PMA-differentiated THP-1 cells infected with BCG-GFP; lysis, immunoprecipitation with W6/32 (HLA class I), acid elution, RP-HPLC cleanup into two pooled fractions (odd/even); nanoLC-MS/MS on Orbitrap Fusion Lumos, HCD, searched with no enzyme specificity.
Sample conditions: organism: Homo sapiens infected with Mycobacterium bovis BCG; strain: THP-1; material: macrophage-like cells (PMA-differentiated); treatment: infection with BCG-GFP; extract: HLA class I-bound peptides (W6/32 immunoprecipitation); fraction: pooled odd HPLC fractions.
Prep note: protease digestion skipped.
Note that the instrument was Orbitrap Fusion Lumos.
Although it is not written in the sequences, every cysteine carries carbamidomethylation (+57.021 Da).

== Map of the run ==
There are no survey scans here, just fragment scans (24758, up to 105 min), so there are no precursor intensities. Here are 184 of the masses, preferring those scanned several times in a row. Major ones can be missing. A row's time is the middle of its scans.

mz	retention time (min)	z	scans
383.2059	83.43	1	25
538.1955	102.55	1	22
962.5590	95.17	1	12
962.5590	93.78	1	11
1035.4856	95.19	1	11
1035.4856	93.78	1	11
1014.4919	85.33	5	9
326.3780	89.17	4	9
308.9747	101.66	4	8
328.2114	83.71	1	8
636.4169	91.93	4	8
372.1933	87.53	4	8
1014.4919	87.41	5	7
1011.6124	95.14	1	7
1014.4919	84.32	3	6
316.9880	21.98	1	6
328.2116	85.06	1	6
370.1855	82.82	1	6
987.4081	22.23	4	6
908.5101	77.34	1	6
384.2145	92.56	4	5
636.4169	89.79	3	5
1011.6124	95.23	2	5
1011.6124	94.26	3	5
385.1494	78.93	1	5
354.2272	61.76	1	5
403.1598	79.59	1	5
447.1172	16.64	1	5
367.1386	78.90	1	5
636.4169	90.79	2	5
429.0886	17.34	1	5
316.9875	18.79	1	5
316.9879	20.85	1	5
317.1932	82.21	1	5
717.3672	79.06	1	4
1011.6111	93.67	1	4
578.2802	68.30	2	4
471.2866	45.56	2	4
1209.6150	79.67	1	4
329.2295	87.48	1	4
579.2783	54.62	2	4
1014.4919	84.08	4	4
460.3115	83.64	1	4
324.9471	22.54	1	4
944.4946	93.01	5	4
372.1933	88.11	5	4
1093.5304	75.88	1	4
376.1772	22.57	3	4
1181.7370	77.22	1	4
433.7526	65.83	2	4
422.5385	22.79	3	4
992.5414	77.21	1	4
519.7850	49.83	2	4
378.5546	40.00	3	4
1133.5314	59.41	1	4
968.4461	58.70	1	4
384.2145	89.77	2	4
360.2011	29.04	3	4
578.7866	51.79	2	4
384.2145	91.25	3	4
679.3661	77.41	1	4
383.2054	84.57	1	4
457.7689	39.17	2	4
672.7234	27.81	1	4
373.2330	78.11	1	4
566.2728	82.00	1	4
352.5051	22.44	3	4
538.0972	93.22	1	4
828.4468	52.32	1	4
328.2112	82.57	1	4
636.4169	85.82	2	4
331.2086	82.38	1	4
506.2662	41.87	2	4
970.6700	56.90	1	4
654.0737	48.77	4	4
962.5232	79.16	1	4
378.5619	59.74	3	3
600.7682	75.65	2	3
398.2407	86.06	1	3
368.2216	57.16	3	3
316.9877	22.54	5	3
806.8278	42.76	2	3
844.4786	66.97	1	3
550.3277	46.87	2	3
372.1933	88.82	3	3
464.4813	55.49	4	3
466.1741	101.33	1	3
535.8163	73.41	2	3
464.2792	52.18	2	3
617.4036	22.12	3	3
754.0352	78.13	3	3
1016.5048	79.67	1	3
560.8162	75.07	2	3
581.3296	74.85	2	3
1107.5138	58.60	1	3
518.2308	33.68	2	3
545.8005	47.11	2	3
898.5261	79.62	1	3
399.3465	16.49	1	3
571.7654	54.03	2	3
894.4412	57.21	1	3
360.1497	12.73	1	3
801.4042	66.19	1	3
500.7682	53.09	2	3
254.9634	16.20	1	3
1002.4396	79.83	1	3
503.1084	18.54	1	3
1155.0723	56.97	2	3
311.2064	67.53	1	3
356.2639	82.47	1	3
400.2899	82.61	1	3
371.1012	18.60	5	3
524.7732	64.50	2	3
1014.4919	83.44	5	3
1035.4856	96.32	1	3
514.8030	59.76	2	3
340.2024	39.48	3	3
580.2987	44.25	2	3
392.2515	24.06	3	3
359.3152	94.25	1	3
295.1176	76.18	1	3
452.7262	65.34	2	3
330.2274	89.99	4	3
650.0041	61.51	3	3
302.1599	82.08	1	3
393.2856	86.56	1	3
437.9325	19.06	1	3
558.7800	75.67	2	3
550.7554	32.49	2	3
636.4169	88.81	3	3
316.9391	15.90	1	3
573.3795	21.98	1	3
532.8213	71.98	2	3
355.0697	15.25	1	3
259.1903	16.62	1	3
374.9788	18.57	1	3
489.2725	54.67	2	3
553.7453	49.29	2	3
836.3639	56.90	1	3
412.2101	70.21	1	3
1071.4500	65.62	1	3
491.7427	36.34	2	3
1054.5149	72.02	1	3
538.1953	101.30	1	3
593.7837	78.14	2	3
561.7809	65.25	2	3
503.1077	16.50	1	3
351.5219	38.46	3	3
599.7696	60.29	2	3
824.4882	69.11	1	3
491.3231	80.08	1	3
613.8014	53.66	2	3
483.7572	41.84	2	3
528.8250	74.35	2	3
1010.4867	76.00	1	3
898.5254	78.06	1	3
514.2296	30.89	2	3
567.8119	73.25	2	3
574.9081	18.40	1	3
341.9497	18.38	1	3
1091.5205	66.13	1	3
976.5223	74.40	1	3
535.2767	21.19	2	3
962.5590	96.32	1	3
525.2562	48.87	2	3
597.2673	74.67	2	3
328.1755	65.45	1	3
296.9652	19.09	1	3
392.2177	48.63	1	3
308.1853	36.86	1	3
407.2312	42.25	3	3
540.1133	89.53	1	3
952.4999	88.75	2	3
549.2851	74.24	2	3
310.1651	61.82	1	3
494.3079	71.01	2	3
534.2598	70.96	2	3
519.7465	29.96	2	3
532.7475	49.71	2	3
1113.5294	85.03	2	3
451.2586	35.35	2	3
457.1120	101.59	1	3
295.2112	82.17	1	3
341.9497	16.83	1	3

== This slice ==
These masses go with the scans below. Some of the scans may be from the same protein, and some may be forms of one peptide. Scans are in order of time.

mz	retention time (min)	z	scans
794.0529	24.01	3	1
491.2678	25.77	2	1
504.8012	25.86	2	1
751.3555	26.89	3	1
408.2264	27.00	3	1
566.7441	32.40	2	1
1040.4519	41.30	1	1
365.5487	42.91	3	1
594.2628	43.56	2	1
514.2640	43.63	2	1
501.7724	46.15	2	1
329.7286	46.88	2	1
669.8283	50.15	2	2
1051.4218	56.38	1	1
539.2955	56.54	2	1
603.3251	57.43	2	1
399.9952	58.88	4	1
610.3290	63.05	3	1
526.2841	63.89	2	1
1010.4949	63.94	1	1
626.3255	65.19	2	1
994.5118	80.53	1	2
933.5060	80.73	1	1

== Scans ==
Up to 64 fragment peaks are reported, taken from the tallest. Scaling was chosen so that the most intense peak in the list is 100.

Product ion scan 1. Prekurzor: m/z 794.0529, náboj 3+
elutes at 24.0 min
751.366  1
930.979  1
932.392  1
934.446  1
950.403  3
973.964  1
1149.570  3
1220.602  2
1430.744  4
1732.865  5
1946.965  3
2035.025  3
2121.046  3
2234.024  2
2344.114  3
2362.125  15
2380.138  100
What each peak is:
* 934.446 = y_8
* 1149.570 = y_10 +SK
* 1220.602 = y_11 +A
* 1430.744 = y_13 +PL
* 1732.865 = y_16 +SSQ
* 930.979 = y_17++ +K
* 2035.025 = y_19 +SS
* 950.403 = b_9
* 973.964 = b_18++
* 2234.024 = b_21 +GTE
* 932.392 = b_9-H2O
* 2380.138 = p
Proposed sequence: (+42.01)-SESSSKSSQPLASKQEKDGTEK
Posterior probability: 0.90
Next best: -

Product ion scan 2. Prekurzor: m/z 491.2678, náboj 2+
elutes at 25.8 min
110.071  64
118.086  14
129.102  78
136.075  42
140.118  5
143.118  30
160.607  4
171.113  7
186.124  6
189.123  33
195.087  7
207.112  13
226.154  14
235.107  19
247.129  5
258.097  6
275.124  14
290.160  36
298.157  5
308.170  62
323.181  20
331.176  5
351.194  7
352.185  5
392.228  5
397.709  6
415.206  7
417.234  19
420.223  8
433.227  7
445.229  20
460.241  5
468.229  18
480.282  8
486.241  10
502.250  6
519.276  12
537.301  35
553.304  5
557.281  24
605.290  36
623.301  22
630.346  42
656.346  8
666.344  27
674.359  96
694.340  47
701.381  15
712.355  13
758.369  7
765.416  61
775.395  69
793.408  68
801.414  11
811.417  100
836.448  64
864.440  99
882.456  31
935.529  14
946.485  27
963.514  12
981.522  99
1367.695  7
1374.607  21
What each peak is:
* 118.086 = y_1 +V
* 189.123 = y_2 +A
* 352.185 = y_3 +Y
* 480.282 = y_4 +K
* 537.301 = y_5 +G
* 674.359 = y_6 +H
* 811.417 = y_7 +H
* 171.113 = b_2 +GL
* 308.170 = b_3 +H
* 445.229 = b_4 +H
* 502.250 = b_5 +G
* 630.346 = b_6 +K
* 793.408 = b_7 +Y
* 864.440 = b_8 +A
* 290.160 = b_3-H2O
* 775.395 = b_7-H2O
* 143.118 = a_2
* 417.234 = a_4
* 765.416 = a_7
* 836.448 = a_8
* 981.522 = p
* 186.124 = internal-GK
* 195.087 = internal-HG
* 207.112 = internal-YA-CO
* 235.107 = internal-YA
* 247.129 = internal-HH-CO
* 275.124 = internal-HH
* 323.181 = internal-HGK
* 420.223 = internal-GKYA
* 460.241 = internal-HHGK
* 486.241 = internal-HGKY
* 110.071 = immonium H
* 136.075 = immonium Y
Proposed sequence: GLHHGKYAV
Posterior probability: 0.99
Next best: -

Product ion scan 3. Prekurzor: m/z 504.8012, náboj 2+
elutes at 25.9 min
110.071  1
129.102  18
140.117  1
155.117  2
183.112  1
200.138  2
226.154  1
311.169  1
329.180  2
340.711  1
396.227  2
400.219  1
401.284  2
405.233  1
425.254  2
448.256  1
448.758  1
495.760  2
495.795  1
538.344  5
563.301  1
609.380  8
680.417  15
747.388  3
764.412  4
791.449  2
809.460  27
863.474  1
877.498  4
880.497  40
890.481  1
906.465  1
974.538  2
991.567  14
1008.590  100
What each peak is:
* 401.284 = y_3 +RIL
* 538.344 = y_4 +H
* 609.380 = y_5 +A
* 680.417 = y_6 +A
* 340.711 = y_6++
* 809.460 = y_7 +E
* 405.233 = y_7++
* 880.497 = y_8 +A
* 200.138 = b_2 +KA
* 329.180 = b_3 +E
* 400.219 = b_4 +A
* 764.412 = b_7 +AHR
* 877.498 = b_8 +I
* 791.449 = y_7-H2O
* 396.227 = y_7-H2O++
* 863.474 = y_8-NH3
* 183.112 = b_2-NH3
* 311.169 = b_3-H2O
* 747.388 = b_7-NH3
* 495.795 = p-H2O++
* 1008.590 = p
* 110.071 = immonium H
Proposed sequence: KAEAAHRIL
Posterior probability: 0.99
Next best: -

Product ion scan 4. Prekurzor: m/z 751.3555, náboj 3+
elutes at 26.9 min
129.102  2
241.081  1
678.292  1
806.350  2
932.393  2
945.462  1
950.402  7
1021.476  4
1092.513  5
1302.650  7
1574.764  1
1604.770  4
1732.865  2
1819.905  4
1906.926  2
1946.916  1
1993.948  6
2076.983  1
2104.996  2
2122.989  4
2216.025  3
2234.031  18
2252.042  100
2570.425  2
Against scan 1, this peptide measures about 128.09 Da lighter. Recurring here: that scan's b_9. Shifted by that mass: scan 1's y_8 to 806.350 (y_7 here), y_10 to 1021.476 (y_9 here), y_11 to 1092.513 (y_10 here), y_13 to 1302.650 (y_12 here), y_16 to 1604.770 (y_15 here).
What each peak is:
* 678.292 = y_6
* 806.350 = y_7 +Q
* 1021.476 = y_9 +SK
* 1092.513 = y_10 +A
* 1302.650 = y_12 +PL
* 1604.770 = y_15 +SSQ
* 1732.865 = y_16 +K
* 1819.905 = y_17 +S
* 1906.926 = y_18 +S
* 1993.948 = y_19 +S
* 2122.989 = y_20 +E
* 950.402 = b_9
* 1574.764 = b_15
* 1946.916 = b_18 +EKD
* 2104.996 = b_20 +GT
* 945.462 = y_18-NH3++
* 241.081 = b_2-H2O
* 932.393 = b_9-H2O
* 2252.042 = p
Proposed sequence: (+42.01)-SESSSKSSQPLASKQEKDGTE
Posterior probability: 0.99
Next best: -

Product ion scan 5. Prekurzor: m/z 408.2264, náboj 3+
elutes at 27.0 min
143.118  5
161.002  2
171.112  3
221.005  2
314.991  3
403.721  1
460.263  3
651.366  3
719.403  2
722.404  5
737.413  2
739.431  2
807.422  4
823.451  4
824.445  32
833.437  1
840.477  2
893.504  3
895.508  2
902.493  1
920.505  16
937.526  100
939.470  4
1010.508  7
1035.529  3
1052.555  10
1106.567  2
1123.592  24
What each peak is:
* 739.431 = y_6
* 840.477 = y_7 +T
* 937.526 = y_8 +P
* 1052.555 = y_9 +D
* 1123.592 = y_10 +A
* 171.112 = b_2 +VA
* 651.366 = y_5-NH3
* 722.404 = y_6-NH3
* 823.451 = y_7-NH3
* 920.505 = y_8-NH3
* 460.263 = y_8-H2O++
* 1035.529 = y_9-NH3
* 1106.567 = y_10-NH3
* 143.118 = a_2
* 719.403 = internal-PTAHRR
Proposed sequence: VADPTAHRRSL
Posterior probability: 0.99
Next best: -

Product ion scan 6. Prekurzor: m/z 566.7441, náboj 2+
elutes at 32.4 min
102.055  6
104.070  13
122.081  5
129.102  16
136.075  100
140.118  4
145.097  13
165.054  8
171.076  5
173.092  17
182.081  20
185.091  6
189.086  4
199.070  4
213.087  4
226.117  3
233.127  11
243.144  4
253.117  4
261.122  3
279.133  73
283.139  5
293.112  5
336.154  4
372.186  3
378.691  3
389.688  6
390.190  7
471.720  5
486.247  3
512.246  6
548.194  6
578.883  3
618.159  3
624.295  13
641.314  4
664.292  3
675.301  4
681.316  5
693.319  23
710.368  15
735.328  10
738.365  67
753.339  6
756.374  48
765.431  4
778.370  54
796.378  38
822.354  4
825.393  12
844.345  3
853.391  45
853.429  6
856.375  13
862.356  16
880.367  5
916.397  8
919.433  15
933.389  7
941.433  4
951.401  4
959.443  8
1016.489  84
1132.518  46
What each peak is:
* 182.081 = y_1 +Y
* 253.117 = y_2 +A
* 624.295 = y_5 +NKE
* 753.339 = y_6 +E
* 916.397 = y_7 +Y
* 880.367 = b_7
* 951.401 = b_8 +A
* 735.328 = y_6-H2O
* 199.070 = b_2-H2O
* 862.356 = b_7-H2O
* 933.389 = b_8-H2O
* 102.055 = a_1
* 189.086 = a_2
* 372.186 = internal-ENK
* 136.075 = immonium Y
Proposed sequence: ESYENKEAY
Posterior probability: 0.99
Next best: -

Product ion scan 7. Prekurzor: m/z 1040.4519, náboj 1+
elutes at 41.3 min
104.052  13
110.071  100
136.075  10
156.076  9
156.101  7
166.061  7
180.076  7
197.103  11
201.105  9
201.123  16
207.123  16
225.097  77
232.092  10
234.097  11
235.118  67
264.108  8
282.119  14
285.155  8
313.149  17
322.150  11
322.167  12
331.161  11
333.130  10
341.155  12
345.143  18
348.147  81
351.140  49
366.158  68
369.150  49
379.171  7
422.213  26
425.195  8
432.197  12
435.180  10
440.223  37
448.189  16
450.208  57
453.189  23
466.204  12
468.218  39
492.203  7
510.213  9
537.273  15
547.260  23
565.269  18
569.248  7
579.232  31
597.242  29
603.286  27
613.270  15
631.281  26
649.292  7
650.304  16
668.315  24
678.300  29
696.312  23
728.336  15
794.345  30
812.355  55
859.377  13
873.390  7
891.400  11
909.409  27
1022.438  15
What each peak is:
* 345.143 = y_2 +YY
* 812.355 = y_7
* 909.409 = y_8 +P
* 366.158 = b_3 +MPH
* 453.189 = b_4 +S
* 510.213 = b_5 +G
* 597.242 = b_6 +S
* 696.312 = b_7 +V
* 859.377 = b_8 +Y
* 794.345 = y_7-H2O
* 891.400 = y_8-H2O
* 435.180 = b_4-H2O
* 492.203 = b_5-H2O
* 579.232 = b_6-H2O
* 678.300 = b_7-H2O
* 201.105 = a_2
* 425.195 = a_4
* 569.248 = a_6
* 668.315 = a_7
* 1022.438 = p-H2O
* 232.092 = internal-SGS
* 264.108 = internal-HSG-H2O
* 282.119 = internal-HSG
* 322.150 = internal-PHS
* 331.161 = internal-SGSV
* 369.150 = internal-HSGS
* 379.171 = internal-PHSG
* 466.204 = internal-PHSGS
* 565.269 = internal-PHSGSV
* 104.052 = immonium M
* 110.071 = immonium H
* 136.075 = immonium Y
Proposed sequence: MPHSGSVYY
Posterior probability: 0.99
Next best: -

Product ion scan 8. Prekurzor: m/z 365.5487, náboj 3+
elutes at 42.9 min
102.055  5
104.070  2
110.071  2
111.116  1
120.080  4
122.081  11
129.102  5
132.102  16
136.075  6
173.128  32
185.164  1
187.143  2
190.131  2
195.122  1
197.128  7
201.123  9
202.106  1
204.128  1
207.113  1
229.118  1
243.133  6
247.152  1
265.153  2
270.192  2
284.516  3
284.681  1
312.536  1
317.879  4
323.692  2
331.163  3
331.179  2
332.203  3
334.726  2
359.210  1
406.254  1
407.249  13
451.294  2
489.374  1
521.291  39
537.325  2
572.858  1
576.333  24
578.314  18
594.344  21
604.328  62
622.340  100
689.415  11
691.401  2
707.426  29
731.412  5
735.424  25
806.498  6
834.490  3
What each peak is:
* 132.102 = y_1 +I
* 270.192 = b_2 +RL
* 407.249 = b_3 +H
* 204.128 = b_3++
* 521.291 = b_4 +N
* 622.340 = b_5 +T
* 735.424 = b_6 +I
* 834.490 = b_7 +V
* 243.133 = y_2-H2O
* 195.122 = b_3-H2O++
* 604.328 = b_5-H2O
* 359.210 = b_6-H2O++
* 594.344 = a_5
* 707.426 = a_6
* 806.498 = a_7
* 201.123 = internal-VE-CO
* 229.118 = internal-VE
* 102.055 = immonium E
* 110.071 = immonium H
Proposed sequence: RLHNTIVEI
Posterior probability: 0.99
Next best: -

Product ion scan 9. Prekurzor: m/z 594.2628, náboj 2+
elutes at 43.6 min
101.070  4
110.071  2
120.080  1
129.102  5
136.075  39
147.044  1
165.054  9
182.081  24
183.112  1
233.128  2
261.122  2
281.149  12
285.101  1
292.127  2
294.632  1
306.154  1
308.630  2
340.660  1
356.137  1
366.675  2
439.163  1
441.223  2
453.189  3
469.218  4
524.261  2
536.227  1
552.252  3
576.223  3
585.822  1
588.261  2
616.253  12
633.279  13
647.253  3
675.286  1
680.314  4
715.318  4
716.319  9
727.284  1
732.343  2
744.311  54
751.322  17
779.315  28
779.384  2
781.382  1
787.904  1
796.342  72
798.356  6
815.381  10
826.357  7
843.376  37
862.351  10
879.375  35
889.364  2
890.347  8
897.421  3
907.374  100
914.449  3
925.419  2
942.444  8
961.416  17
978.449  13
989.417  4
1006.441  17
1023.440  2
What each peak is:
* 182.081 = y_1 +Y
* 281.149 = y_2 +V
* 261.122 = b_2 +YP
* 469.218 = b_4 +AH
* 616.253 = b_5 +M(+15.99)
* 308.630 = b_5++
* 779.315 = b_6 +Y
* 907.374 = b_7 +Q
* 1006.441 = b_8 +V
* 552.252 = b_5-CH4SO
* 715.318 = b_6-CH4SO
* 843.376 = b_7-CH4SO
* 889.364 = b_7-H2O
* 890.347 = b_7-NH3
* 942.444 = b_8-CH4SO
* 989.417 = b_8-NH3
* 233.128 = a_2
* 441.223 = a_4
* 588.261 = a_5
* 751.322 = a_6
* 879.375 = a_7
* 978.449 = a_8
* 306.154 = internal-PAH
* 356.137 = internal-AHM(+15.99)
* 439.163 = internal-M(+15.99)YQ
* 453.189 = internal-PAHM(+15.99)
* 576.223 = internal-HM(+15.99)YQ
* 744.311 = internal-PAHM(+15.99)YQ
* 101.070 = immonium Q
* 110.071 = immonium H
* 136.075 = immonium Y
Proposed sequence: YPAHM(+15.99)YQVY
Posterior probability: 0.99
Next best: -

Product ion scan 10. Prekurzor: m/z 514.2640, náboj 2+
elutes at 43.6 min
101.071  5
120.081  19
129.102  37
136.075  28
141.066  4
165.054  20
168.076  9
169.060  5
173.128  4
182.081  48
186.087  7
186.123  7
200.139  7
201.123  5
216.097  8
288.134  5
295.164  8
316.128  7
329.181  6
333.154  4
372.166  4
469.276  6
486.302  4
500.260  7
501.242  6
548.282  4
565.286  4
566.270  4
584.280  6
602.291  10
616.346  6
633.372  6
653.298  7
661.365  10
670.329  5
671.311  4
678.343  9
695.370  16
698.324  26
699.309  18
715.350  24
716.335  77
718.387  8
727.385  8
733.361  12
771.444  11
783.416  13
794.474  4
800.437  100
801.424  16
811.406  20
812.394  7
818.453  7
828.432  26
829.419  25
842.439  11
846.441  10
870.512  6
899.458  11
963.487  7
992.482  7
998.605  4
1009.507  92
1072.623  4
What each peak is:
* 182.081 = y_1 +Y
* 295.164 = y_2 +I
* 695.370 = y_6
* 842.439 = y_7 +F
* 899.458 = y_8 +G
* 186.087 = b_2 +QG
* 333.154 = b_3 +F
* 733.361 = b_7
* 846.441 = b_8 +I
* 678.343 = y_6-NH3
* 168.076 = b_2-H2O
* 169.060 = b_2-NH3
* 316.128 = b_3-NH3
* 372.166 = b_4-H2O
* 500.260 = b_5-H2O
* 501.242 = b_5-NH3
* 602.291 = b_6-NH3
* 715.350 = b_7-H2O
* 716.335 = b_7-NH3
* 828.432 = b_8-H2O
* 829.419 = b_8-NH3
* 101.071 = a_1
* 818.453 = a_8
* 186.123 = internal-GK
* 216.097 = internal-TN
* 329.181 = internal-TNI
* 120.081 = immonium F
* 136.075 = immonium Y
Proposed sequence: QGFGKTNIY
Posterior probability: 0.99
Next best: -

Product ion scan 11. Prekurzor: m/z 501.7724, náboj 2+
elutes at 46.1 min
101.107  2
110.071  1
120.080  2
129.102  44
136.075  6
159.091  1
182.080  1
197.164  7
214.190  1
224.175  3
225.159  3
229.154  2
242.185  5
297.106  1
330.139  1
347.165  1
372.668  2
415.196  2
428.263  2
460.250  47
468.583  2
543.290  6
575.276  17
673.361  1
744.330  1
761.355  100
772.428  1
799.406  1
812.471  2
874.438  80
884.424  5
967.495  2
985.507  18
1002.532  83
What each peak is:
* 347.165 = y_3 +RDG
* 460.250 = y_4 +I
* 575.276 = y_5 +D
* 761.355 = y_6 +W
* 874.438 = y_7 +L
* 242.185 = b_2 +KL
* 428.263 = b_3 +W
* 543.290 = b_4 +D
* 812.471 = b_6 +IR
* 330.139 = y_3-NH3
* 744.330 = y_6-NH3
* 372.668 = y_6-NH3++
* 224.175 = b_2-H2O
* 225.159 = b_2-NH3
* 101.107 = a_1
* 214.190 = a_2
* 1002.532 = p
* 415.196 = internal-LWD
* 159.091 = immonium W
Proposed sequence: KLWDIRDG
Posterior probability: 0.98
Next best: -

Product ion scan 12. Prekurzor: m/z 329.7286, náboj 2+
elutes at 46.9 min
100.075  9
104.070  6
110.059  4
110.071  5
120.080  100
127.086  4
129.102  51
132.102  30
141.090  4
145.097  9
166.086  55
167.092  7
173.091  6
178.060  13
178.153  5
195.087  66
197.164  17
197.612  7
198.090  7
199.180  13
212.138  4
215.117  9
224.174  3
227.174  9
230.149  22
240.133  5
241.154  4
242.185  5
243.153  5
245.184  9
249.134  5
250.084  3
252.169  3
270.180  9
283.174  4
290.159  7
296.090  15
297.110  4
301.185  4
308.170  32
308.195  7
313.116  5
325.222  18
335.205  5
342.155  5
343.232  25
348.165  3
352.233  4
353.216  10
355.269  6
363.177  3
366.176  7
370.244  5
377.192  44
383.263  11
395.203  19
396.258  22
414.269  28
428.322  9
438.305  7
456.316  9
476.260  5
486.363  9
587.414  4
What each peak is: no ion series assigned
Proposed sequence: no peptide assigned

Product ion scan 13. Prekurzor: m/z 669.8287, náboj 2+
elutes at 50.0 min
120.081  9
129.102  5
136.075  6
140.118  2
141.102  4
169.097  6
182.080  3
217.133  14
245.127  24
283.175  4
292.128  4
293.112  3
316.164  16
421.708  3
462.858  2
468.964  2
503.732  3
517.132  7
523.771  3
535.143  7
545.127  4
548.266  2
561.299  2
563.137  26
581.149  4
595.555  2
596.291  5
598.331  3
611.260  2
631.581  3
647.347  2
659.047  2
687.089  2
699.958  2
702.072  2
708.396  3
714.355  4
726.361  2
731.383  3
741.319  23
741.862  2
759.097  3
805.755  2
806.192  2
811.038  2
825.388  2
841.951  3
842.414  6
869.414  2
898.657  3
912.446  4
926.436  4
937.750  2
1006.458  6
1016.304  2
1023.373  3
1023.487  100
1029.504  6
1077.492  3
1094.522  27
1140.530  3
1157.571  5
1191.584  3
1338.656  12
What each peak is:
* 182.080 = y_1 +Y
* 741.319 = y_6
* 869.414 = y_7 +K
* 926.436 = y_8 +G
* 1023.487 = y_9 +P
* 1094.522 = y_10 +A
* 1191.584 = y_11 +P
* 596.291 = y_11++
* 245.127 = b_2 +FP
* 316.164 = b_3 +A
* 598.331 = b_6 +PGK
* 1029.504 = b_10
* 1157.571 = b_11 +Q
* 292.128 = y_2-H2O
* 293.112 = y_2-NH3
* 1006.458 = y_9-NH3
* 503.732 = y_9-NH3++
* 1077.492 = y_10-NH3
* 217.133 = a_2
* 141.102 = internal-PA-CO
* 169.097 = internal-PA
* 283.175 = internal-PGK
* 120.081 = immonium F
* 136.075 = immonium Y
Proposed sequence: FPAPGKPGNYQY
Posterior probability: 0.99
Next best: -

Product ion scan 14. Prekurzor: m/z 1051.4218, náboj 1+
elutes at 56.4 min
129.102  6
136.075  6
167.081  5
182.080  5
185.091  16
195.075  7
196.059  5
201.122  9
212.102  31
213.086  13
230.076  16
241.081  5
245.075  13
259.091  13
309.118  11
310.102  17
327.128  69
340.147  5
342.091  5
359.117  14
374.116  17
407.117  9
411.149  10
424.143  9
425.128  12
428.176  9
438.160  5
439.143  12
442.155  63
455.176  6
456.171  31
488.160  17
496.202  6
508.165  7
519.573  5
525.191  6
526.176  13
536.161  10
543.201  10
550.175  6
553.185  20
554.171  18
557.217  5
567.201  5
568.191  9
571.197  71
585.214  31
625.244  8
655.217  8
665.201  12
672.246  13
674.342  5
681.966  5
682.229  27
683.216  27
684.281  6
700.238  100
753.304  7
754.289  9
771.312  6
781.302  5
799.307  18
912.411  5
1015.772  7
What each peak is:
* 182.080 = y_1 +Y
* 213.086 = b_2 +DP
* 327.128 = b_3 +N
* 442.155 = b_4 +D
* 571.197 = b_5 +E
* 700.238 = b_6 +E
* 799.307 = b_7 +V
* 424.143 = b_4-H2O
* 425.128 = b_4-NH3
* 553.185 = b_5-H2O
* 554.171 = b_5-NH3
* 682.229 = b_6-H2O
* 683.216 = b_6-NH3
* 781.302 = b_7-H2O
* 185.091 = a_2
* 543.201 = a_5
* 672.246 = a_6
* 771.312 = a_7
* 212.102 = internal-PN
* 230.076 = internal-ND
* 241.081 = internal-EE-H2O
* 245.075 = internal-DE
* 259.091 = internal-EE
* 359.117 = internal-NDE
* 374.116 = internal-DEE
* 456.171 = internal-PNDE
* 488.160 = internal-NDEE
* 585.214 = internal-PNDEE
* 684.281 = internal-PNDEEV
* 136.075 = immonium Y
Proposed sequence: DPNDEEVAY
Posterior probability: 0.99
Next best: -

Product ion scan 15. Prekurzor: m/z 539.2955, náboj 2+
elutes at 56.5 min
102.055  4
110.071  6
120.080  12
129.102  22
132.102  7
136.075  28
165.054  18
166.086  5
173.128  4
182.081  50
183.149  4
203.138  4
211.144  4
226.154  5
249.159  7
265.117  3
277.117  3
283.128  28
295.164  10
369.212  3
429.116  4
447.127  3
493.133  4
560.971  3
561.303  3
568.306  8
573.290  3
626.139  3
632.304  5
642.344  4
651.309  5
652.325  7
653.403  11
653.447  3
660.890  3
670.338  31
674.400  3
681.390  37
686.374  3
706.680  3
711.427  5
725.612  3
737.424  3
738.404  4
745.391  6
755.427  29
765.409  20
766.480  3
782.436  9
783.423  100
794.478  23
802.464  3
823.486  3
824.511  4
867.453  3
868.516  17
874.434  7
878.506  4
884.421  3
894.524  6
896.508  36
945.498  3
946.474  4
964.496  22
What each peak is:
* 182.081 = y_1 +Y
* 295.164 = y_2 +L
* 964.496 = y_8
* 211.144 = b_2 +IP
* 670.338 = b_6
* 783.423 = b_7 +L
* 896.508 = b_8 +L
* 652.325 = b_6-H2O
* 765.409 = b_7-H2O
* 183.149 = a_2
* 642.344 = a_6
* 755.427 = a_7
* 868.516 = a_8
* 226.154 = internal-PK
* 102.055 = immonium E
* 136.075 = immonium Y
Proposed sequence: IPKEDSLLY
Posterior probability: 0.99
Next best: -

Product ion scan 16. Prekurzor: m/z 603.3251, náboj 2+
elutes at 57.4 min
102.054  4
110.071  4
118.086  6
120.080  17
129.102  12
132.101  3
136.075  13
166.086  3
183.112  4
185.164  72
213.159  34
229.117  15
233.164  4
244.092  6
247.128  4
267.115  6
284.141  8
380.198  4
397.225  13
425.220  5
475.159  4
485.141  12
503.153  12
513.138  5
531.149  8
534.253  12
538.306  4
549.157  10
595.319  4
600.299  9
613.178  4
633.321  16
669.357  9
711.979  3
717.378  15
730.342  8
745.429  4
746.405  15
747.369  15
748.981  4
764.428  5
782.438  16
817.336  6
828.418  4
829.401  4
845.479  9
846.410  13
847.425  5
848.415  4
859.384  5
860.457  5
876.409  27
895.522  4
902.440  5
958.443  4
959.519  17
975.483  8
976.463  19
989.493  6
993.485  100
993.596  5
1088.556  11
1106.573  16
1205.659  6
What each peak is:
* 118.086 = y_1 +V
* 247.128 = y_2 +E
* 717.378 = y_6
* 846.410 = y_7 +E
* 993.485 = y_8 +F
* 1106.573 = y_9 +L
* 213.159 = b_2 +VL
* 746.405 = b_6
* 845.479 = b_7 +V
* 959.519 = b_8 +N
* 1088.556 = b_9 +E
* 229.117 = y_2-H2O
* 975.483 = y_8-H2O
* 976.463 = y_8-NH3
* 185.164 = a_2
* 244.092 = internal-NE
* 534.253 = internal-FEKE
* 102.054 = immonium E
* 120.080 = immonium F
Proposed sequence: VLFEKEVNEV
Posterior probability: 0.99
Next best: -

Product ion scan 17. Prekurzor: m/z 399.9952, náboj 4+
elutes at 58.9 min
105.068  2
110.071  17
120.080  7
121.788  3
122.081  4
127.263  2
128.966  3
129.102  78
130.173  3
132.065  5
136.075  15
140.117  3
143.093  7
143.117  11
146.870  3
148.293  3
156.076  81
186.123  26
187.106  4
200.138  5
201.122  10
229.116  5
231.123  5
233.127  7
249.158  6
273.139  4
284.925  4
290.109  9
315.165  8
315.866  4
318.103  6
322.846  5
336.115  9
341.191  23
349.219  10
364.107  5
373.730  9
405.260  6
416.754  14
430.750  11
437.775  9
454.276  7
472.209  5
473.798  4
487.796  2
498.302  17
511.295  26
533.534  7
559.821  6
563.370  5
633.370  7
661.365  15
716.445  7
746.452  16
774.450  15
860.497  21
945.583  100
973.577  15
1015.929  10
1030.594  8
What each peak is:
* 156.076 = y_1 +H
* 341.191 = y_3 +GK
* 454.276 = y_4 +I
* 511.295 = y_5 +G
* 200.138 = b_2 +AK
* 315.165 = b_3 +D
* 349.219 = b_6++ +IIR
* 860.497 = b_7 +Y
* 430.750 = b_7++
* 973.577 = b_8 +I
* 945.583 = a_8
* 498.302 = internal-DIIR
* 110.071 = immonium H
* 136.075 = immonium Y
Proposed sequence: AKDIIRYIIGIGKH
Posterior probability: 0.99
Next best: -

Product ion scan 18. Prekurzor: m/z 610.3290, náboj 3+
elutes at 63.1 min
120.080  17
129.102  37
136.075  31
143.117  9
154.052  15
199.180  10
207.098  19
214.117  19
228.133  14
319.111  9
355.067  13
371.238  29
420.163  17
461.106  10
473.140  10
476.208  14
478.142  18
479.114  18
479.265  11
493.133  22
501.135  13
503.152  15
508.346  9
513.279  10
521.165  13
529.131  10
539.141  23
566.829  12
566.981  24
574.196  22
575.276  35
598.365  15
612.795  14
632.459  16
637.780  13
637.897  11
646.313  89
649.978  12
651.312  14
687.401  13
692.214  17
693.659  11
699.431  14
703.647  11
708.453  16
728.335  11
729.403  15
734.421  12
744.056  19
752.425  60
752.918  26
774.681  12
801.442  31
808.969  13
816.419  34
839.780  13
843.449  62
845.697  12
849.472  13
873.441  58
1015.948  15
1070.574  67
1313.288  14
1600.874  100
What each peak is:
* 476.208 = y_4
* 575.276 = y_5 +V
* 646.313 = y_6 +A
* 816.419 = y_8 +GL
* 873.441 = y_9 +G
* 228.133 = b_2 +VQ
* 598.365 = b_5 +RTL
* 729.403 = b_6 +M
* 843.449 = b_7 +N
* 1070.574 = b_10 +LGG
* 371.238 = internal-RTL
Proposed sequence: VQRTLMNLGGLAVARDD
Posterior probability: 0.99
Next best: -

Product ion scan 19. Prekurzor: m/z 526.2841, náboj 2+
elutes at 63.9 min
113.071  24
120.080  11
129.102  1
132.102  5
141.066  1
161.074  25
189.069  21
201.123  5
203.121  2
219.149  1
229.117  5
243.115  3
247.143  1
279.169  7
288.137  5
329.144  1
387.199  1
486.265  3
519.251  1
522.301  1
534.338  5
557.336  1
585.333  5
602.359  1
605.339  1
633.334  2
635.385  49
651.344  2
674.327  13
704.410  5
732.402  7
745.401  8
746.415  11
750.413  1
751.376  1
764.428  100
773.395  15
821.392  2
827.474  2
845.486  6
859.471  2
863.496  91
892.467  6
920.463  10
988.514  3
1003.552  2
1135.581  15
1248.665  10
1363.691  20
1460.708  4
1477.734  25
What each peak is:
* 132.102 = y_1 +L
* 279.169 = y_2 +F
* 534.338 = y_4 +RV
* 635.385 = y_5 +T
* 764.428 = y_6 +E
* 863.496 = y_7 +V
* 189.069 = b_2 +GM
* 288.137 = b_3 +V
* 674.327 = b_6 +ETR
* 773.395 = b_7 +V
* 387.199 = b_7++
* 920.463 = b_8 +F
* 746.415 = y_6-H2O
* 845.486 = y_7-H2O
* 161.074 = a_2
* 745.401 = a_7
* 892.467 = a_8
* 201.123 = internal-VE-CO
* 219.149 = internal-VF-CO
* 229.117 = internal-VE
* 247.143 = internal-VF
* 486.265 = internal-VETR
* 120.080 = immonium F
Proposed sequence: GMVETRVFL
Posterior probability: 0.99
Next best: -

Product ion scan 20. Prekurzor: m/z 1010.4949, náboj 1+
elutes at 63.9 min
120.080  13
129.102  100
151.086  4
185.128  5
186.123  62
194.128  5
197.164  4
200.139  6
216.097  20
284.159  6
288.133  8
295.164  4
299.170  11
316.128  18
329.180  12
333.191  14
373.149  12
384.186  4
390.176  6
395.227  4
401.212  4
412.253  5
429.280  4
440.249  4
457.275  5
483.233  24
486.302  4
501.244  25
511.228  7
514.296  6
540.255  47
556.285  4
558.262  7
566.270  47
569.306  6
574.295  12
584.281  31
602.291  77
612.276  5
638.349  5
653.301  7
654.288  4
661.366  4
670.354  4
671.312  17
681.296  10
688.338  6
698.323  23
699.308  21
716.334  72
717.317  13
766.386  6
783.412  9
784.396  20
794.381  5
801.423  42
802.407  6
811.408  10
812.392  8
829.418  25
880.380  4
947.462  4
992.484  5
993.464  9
Compared with scan 10, the neutral mass is about 17.03 Da lighter. Recurring here: scan 10's y_2. Shifted by that mass: scan 10's b_3 to 316.128, b_7 to 716.334, b_8 to 829.418.
What each peak is:
* 295.164 = y_2 +IY
* 638.349 = y_5 +KTN
* 316.128 = b_3 +(-17.03)-QGF
* 373.149 = b_4 +G
* 501.244 = b_5 +K
* 602.291 = b_6 +T
* 716.334 = b_7 +N
* 829.418 = b_8 +I
* 483.233 = b_5-H2O
* 584.281 = b_6-H2O
* 698.323 = b_7-H2O
* 699.308 = b_7-NH3
* 811.408 = b_8-H2O
* 812.392 = b_8-NH3
* 288.133 = a_3
* 574.295 = a_6
* 688.338 = a_7
* 801.423 = a_8
* 992.484 = p-H2O
* 993.464 = p-NH3
* 329.180 = internal-TNI
* 333.191 = internal-FGK
* 401.212 = internal-GKTN
* 457.275 = internal-KTNI
* 120.080 = immonium F
Proposed sequence: (-17.03)-QGFGKTNIY
Posterior probability: 0.99
Next best: -

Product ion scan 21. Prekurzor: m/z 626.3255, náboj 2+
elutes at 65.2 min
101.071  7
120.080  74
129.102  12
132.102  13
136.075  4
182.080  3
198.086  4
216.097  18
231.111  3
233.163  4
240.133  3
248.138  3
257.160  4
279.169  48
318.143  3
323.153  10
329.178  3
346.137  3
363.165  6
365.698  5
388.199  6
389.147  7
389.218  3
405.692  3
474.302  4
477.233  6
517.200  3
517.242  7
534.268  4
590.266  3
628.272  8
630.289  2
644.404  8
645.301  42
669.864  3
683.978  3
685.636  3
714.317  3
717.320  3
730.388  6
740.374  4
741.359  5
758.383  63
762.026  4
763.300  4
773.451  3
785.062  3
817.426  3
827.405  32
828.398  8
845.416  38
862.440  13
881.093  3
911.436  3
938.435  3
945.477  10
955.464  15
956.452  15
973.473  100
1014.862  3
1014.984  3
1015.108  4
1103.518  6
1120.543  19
What each peak is:
* 132.102 = y_1 +L
* 279.169 = y_2 +F
* 257.160 = b_2 +KQ
* 388.199 = b_3 +M
* 517.242 = b_4 +E
* 645.301 = b_5 +Q
* 323.153 = b_5++
* 758.383 = b_6 +I
* 845.416 = b_7 +S
* 973.473 = b_8 +Q
* 1120.543 = b_9 +F
* 389.218 = y_3-H2O
* 477.233 = y_4-NH3
* 240.133 = b_2-NH3
* 628.272 = b_5-NH3
* 740.374 = b_6-H2O
* 741.359 = b_6-NH3
* 827.405 = b_7-H2O
* 955.464 = b_8-H2O
* 956.452 = b_8-NH3
* 1103.518 = b_9-NH3
* 730.388 = a_6
* 945.477 = a_8
* 198.086 = internal-SQ-H2O
* 216.097 = internal-SQ
* 329.178 = internal-QIS
* 363.165 = internal-SQF
* 389.147 = internal-QME
* 101.071 = immonium Q
* 120.080 = immonium F
Proposed sequence: KQMEQISQFL
Posterior probability: 0.99
Next best: -

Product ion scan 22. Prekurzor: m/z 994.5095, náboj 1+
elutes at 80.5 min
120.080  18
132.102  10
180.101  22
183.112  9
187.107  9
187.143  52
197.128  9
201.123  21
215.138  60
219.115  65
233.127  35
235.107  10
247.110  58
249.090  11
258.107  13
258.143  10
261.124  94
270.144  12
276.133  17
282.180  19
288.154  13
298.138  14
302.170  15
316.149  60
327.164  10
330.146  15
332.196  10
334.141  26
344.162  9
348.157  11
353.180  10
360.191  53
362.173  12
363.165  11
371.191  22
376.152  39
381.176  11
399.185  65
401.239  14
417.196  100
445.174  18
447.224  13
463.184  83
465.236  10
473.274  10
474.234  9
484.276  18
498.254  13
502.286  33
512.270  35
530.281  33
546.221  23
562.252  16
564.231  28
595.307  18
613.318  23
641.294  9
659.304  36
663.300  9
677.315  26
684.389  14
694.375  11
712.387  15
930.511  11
What each peak is:
* 132.102 = y_1 +L
* 465.236 = y_4 +M(+15.99)VS
* 215.138 = b_2 +TL
* 302.170 = b_3 +S
* 417.196 = b_4 +D
* 530.281 = b_5 +I
* 677.315 = b_6 +M(+15.99)
* 201.123 = y_2-H2O
* 401.239 = y_4-CH4SO
* 447.224 = y_4-H2O
* 399.185 = b_4-H2O
* 512.270 = b_5-H2O
* 613.318 = b_6-CH4SO
* 659.304 = b_6-H2O
* 712.387 = b_7-CH4SO
* 187.143 = a_2
* 502.286 = a_5
* 930.511 = p-CH4SO
* 298.138 = internal-LSD-H2O
* 316.149 = internal-LSD
* 334.141 = internal-M(+15.99)VS
* 360.191 = internal-IM(+15.99)V
* 376.152 = internal-DIM(+15.99)
* 463.184 = internal-SDIM(+15.99)
Proposed sequence: TLSDIM(+15.99)VSL
Posterior probability: 0.99
Next best: -

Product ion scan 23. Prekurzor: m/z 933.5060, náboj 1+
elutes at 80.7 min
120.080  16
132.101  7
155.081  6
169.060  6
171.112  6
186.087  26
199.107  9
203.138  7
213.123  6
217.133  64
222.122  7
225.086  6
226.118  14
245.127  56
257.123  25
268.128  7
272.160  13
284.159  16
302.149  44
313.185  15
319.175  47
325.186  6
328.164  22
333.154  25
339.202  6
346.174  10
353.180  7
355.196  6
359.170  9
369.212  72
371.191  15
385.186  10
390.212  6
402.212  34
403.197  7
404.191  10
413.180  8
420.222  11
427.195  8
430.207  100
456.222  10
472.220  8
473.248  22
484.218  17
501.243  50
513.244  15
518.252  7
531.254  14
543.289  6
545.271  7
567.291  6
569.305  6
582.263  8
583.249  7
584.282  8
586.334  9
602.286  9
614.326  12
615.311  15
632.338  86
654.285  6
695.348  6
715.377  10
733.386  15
What each peak is:
* 132.101 = y_1 +L
* 203.138 = y_2 +A
* 632.338 = y_6
* 733.386 = y_7 +T
* 313.185 = y_3-H2O
* 371.191 = y_4-NH3
* 518.252 = y_5-NH3
* 615.311 = y_6-NH3
* 715.377 = y_7-H2O
* 120.080 = immonium F
Proposed sequence: LSTPFGQAL
Posterior probability: 0.95
Next best: -

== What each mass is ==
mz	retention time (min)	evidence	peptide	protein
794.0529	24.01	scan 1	(+42.01)-SESSSKSSQPLASKQEKDGTEK	HMGA1
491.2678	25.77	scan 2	GLHHGKYAV	CREBRF
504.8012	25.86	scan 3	KAEAAHRIL	NCOR2
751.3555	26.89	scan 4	(+42.01)-SESSSKSSQPLASKQEKDGTE	HMGA1
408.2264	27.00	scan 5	VADPTAHRRSL	KANK2
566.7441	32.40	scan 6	ESYENKEAY	NIBAN1
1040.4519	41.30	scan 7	MPHSGSVYY	NR4A2
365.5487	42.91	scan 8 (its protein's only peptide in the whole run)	RLHNTIVEI	SMC4 (rests on one peptide)
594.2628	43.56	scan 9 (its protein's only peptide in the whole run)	YPAHM(+15.99)YQVY	BHLHE40 (rests on one peptide)
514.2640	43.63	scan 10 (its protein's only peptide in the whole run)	QGFGKTNIY	STEEP1 (rests on one peptide)
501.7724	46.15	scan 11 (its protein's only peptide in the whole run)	KLWDIRDG	GNB4 (rests on one peptide)
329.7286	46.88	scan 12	no label	-
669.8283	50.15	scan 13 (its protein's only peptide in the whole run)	FPAPGKPGNYQY	SEC63 (rests on one peptide)
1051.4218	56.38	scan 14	DPNDEEVAY	RPF1
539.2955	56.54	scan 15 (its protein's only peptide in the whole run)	IPKEDSLLY	BAHCC1 (rests on one peptide)
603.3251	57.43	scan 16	VLFEKEVNEV	NIBAN1
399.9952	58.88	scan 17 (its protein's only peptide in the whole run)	AKDIIRYIIGIGKH	ITGAL (rests on one peptide)
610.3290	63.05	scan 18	VQRTLMNLGGLAVARDD	TAGLN2
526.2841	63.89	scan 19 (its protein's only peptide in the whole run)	GMVETRVFL	GNA13 (rests on one peptide)
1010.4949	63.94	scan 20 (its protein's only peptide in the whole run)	(-17.03)-QGFGKTNIY	STEEP1 (rests on one peptide)
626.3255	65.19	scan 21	KQMEQISQFL	TAGLN2 (or a close relative)
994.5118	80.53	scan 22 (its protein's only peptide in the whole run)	TLSDIM(+15.99)VSL	TEX10 (rests on one peptide)
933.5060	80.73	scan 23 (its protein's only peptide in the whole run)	LSTPFGQAL	DESI1 (rests on one peptide)

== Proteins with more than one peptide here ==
- Scans 1 and 4: 2 peptides of High mobility group protein HMG-I/HMG-Y (HMGA1, P17096, Homo sapiens). These scans cover residues 2-23 of its 107 residues.
- Scans 6 and 16: 2 peptides of Protein Niban 1 (NIBAN1, Q9BZQ8, Homo sapiens). These scans cover residues 100-108 and 367-376 of its 928 residues.
- Scans 18 and 21: 2 peptides of Transgelin-2 (TAGLN2, P37802, Homo sapiens). These scans cover residues 88-97 and 125-141 of its 199 residues. 1 of the peptides could also come from a close relative.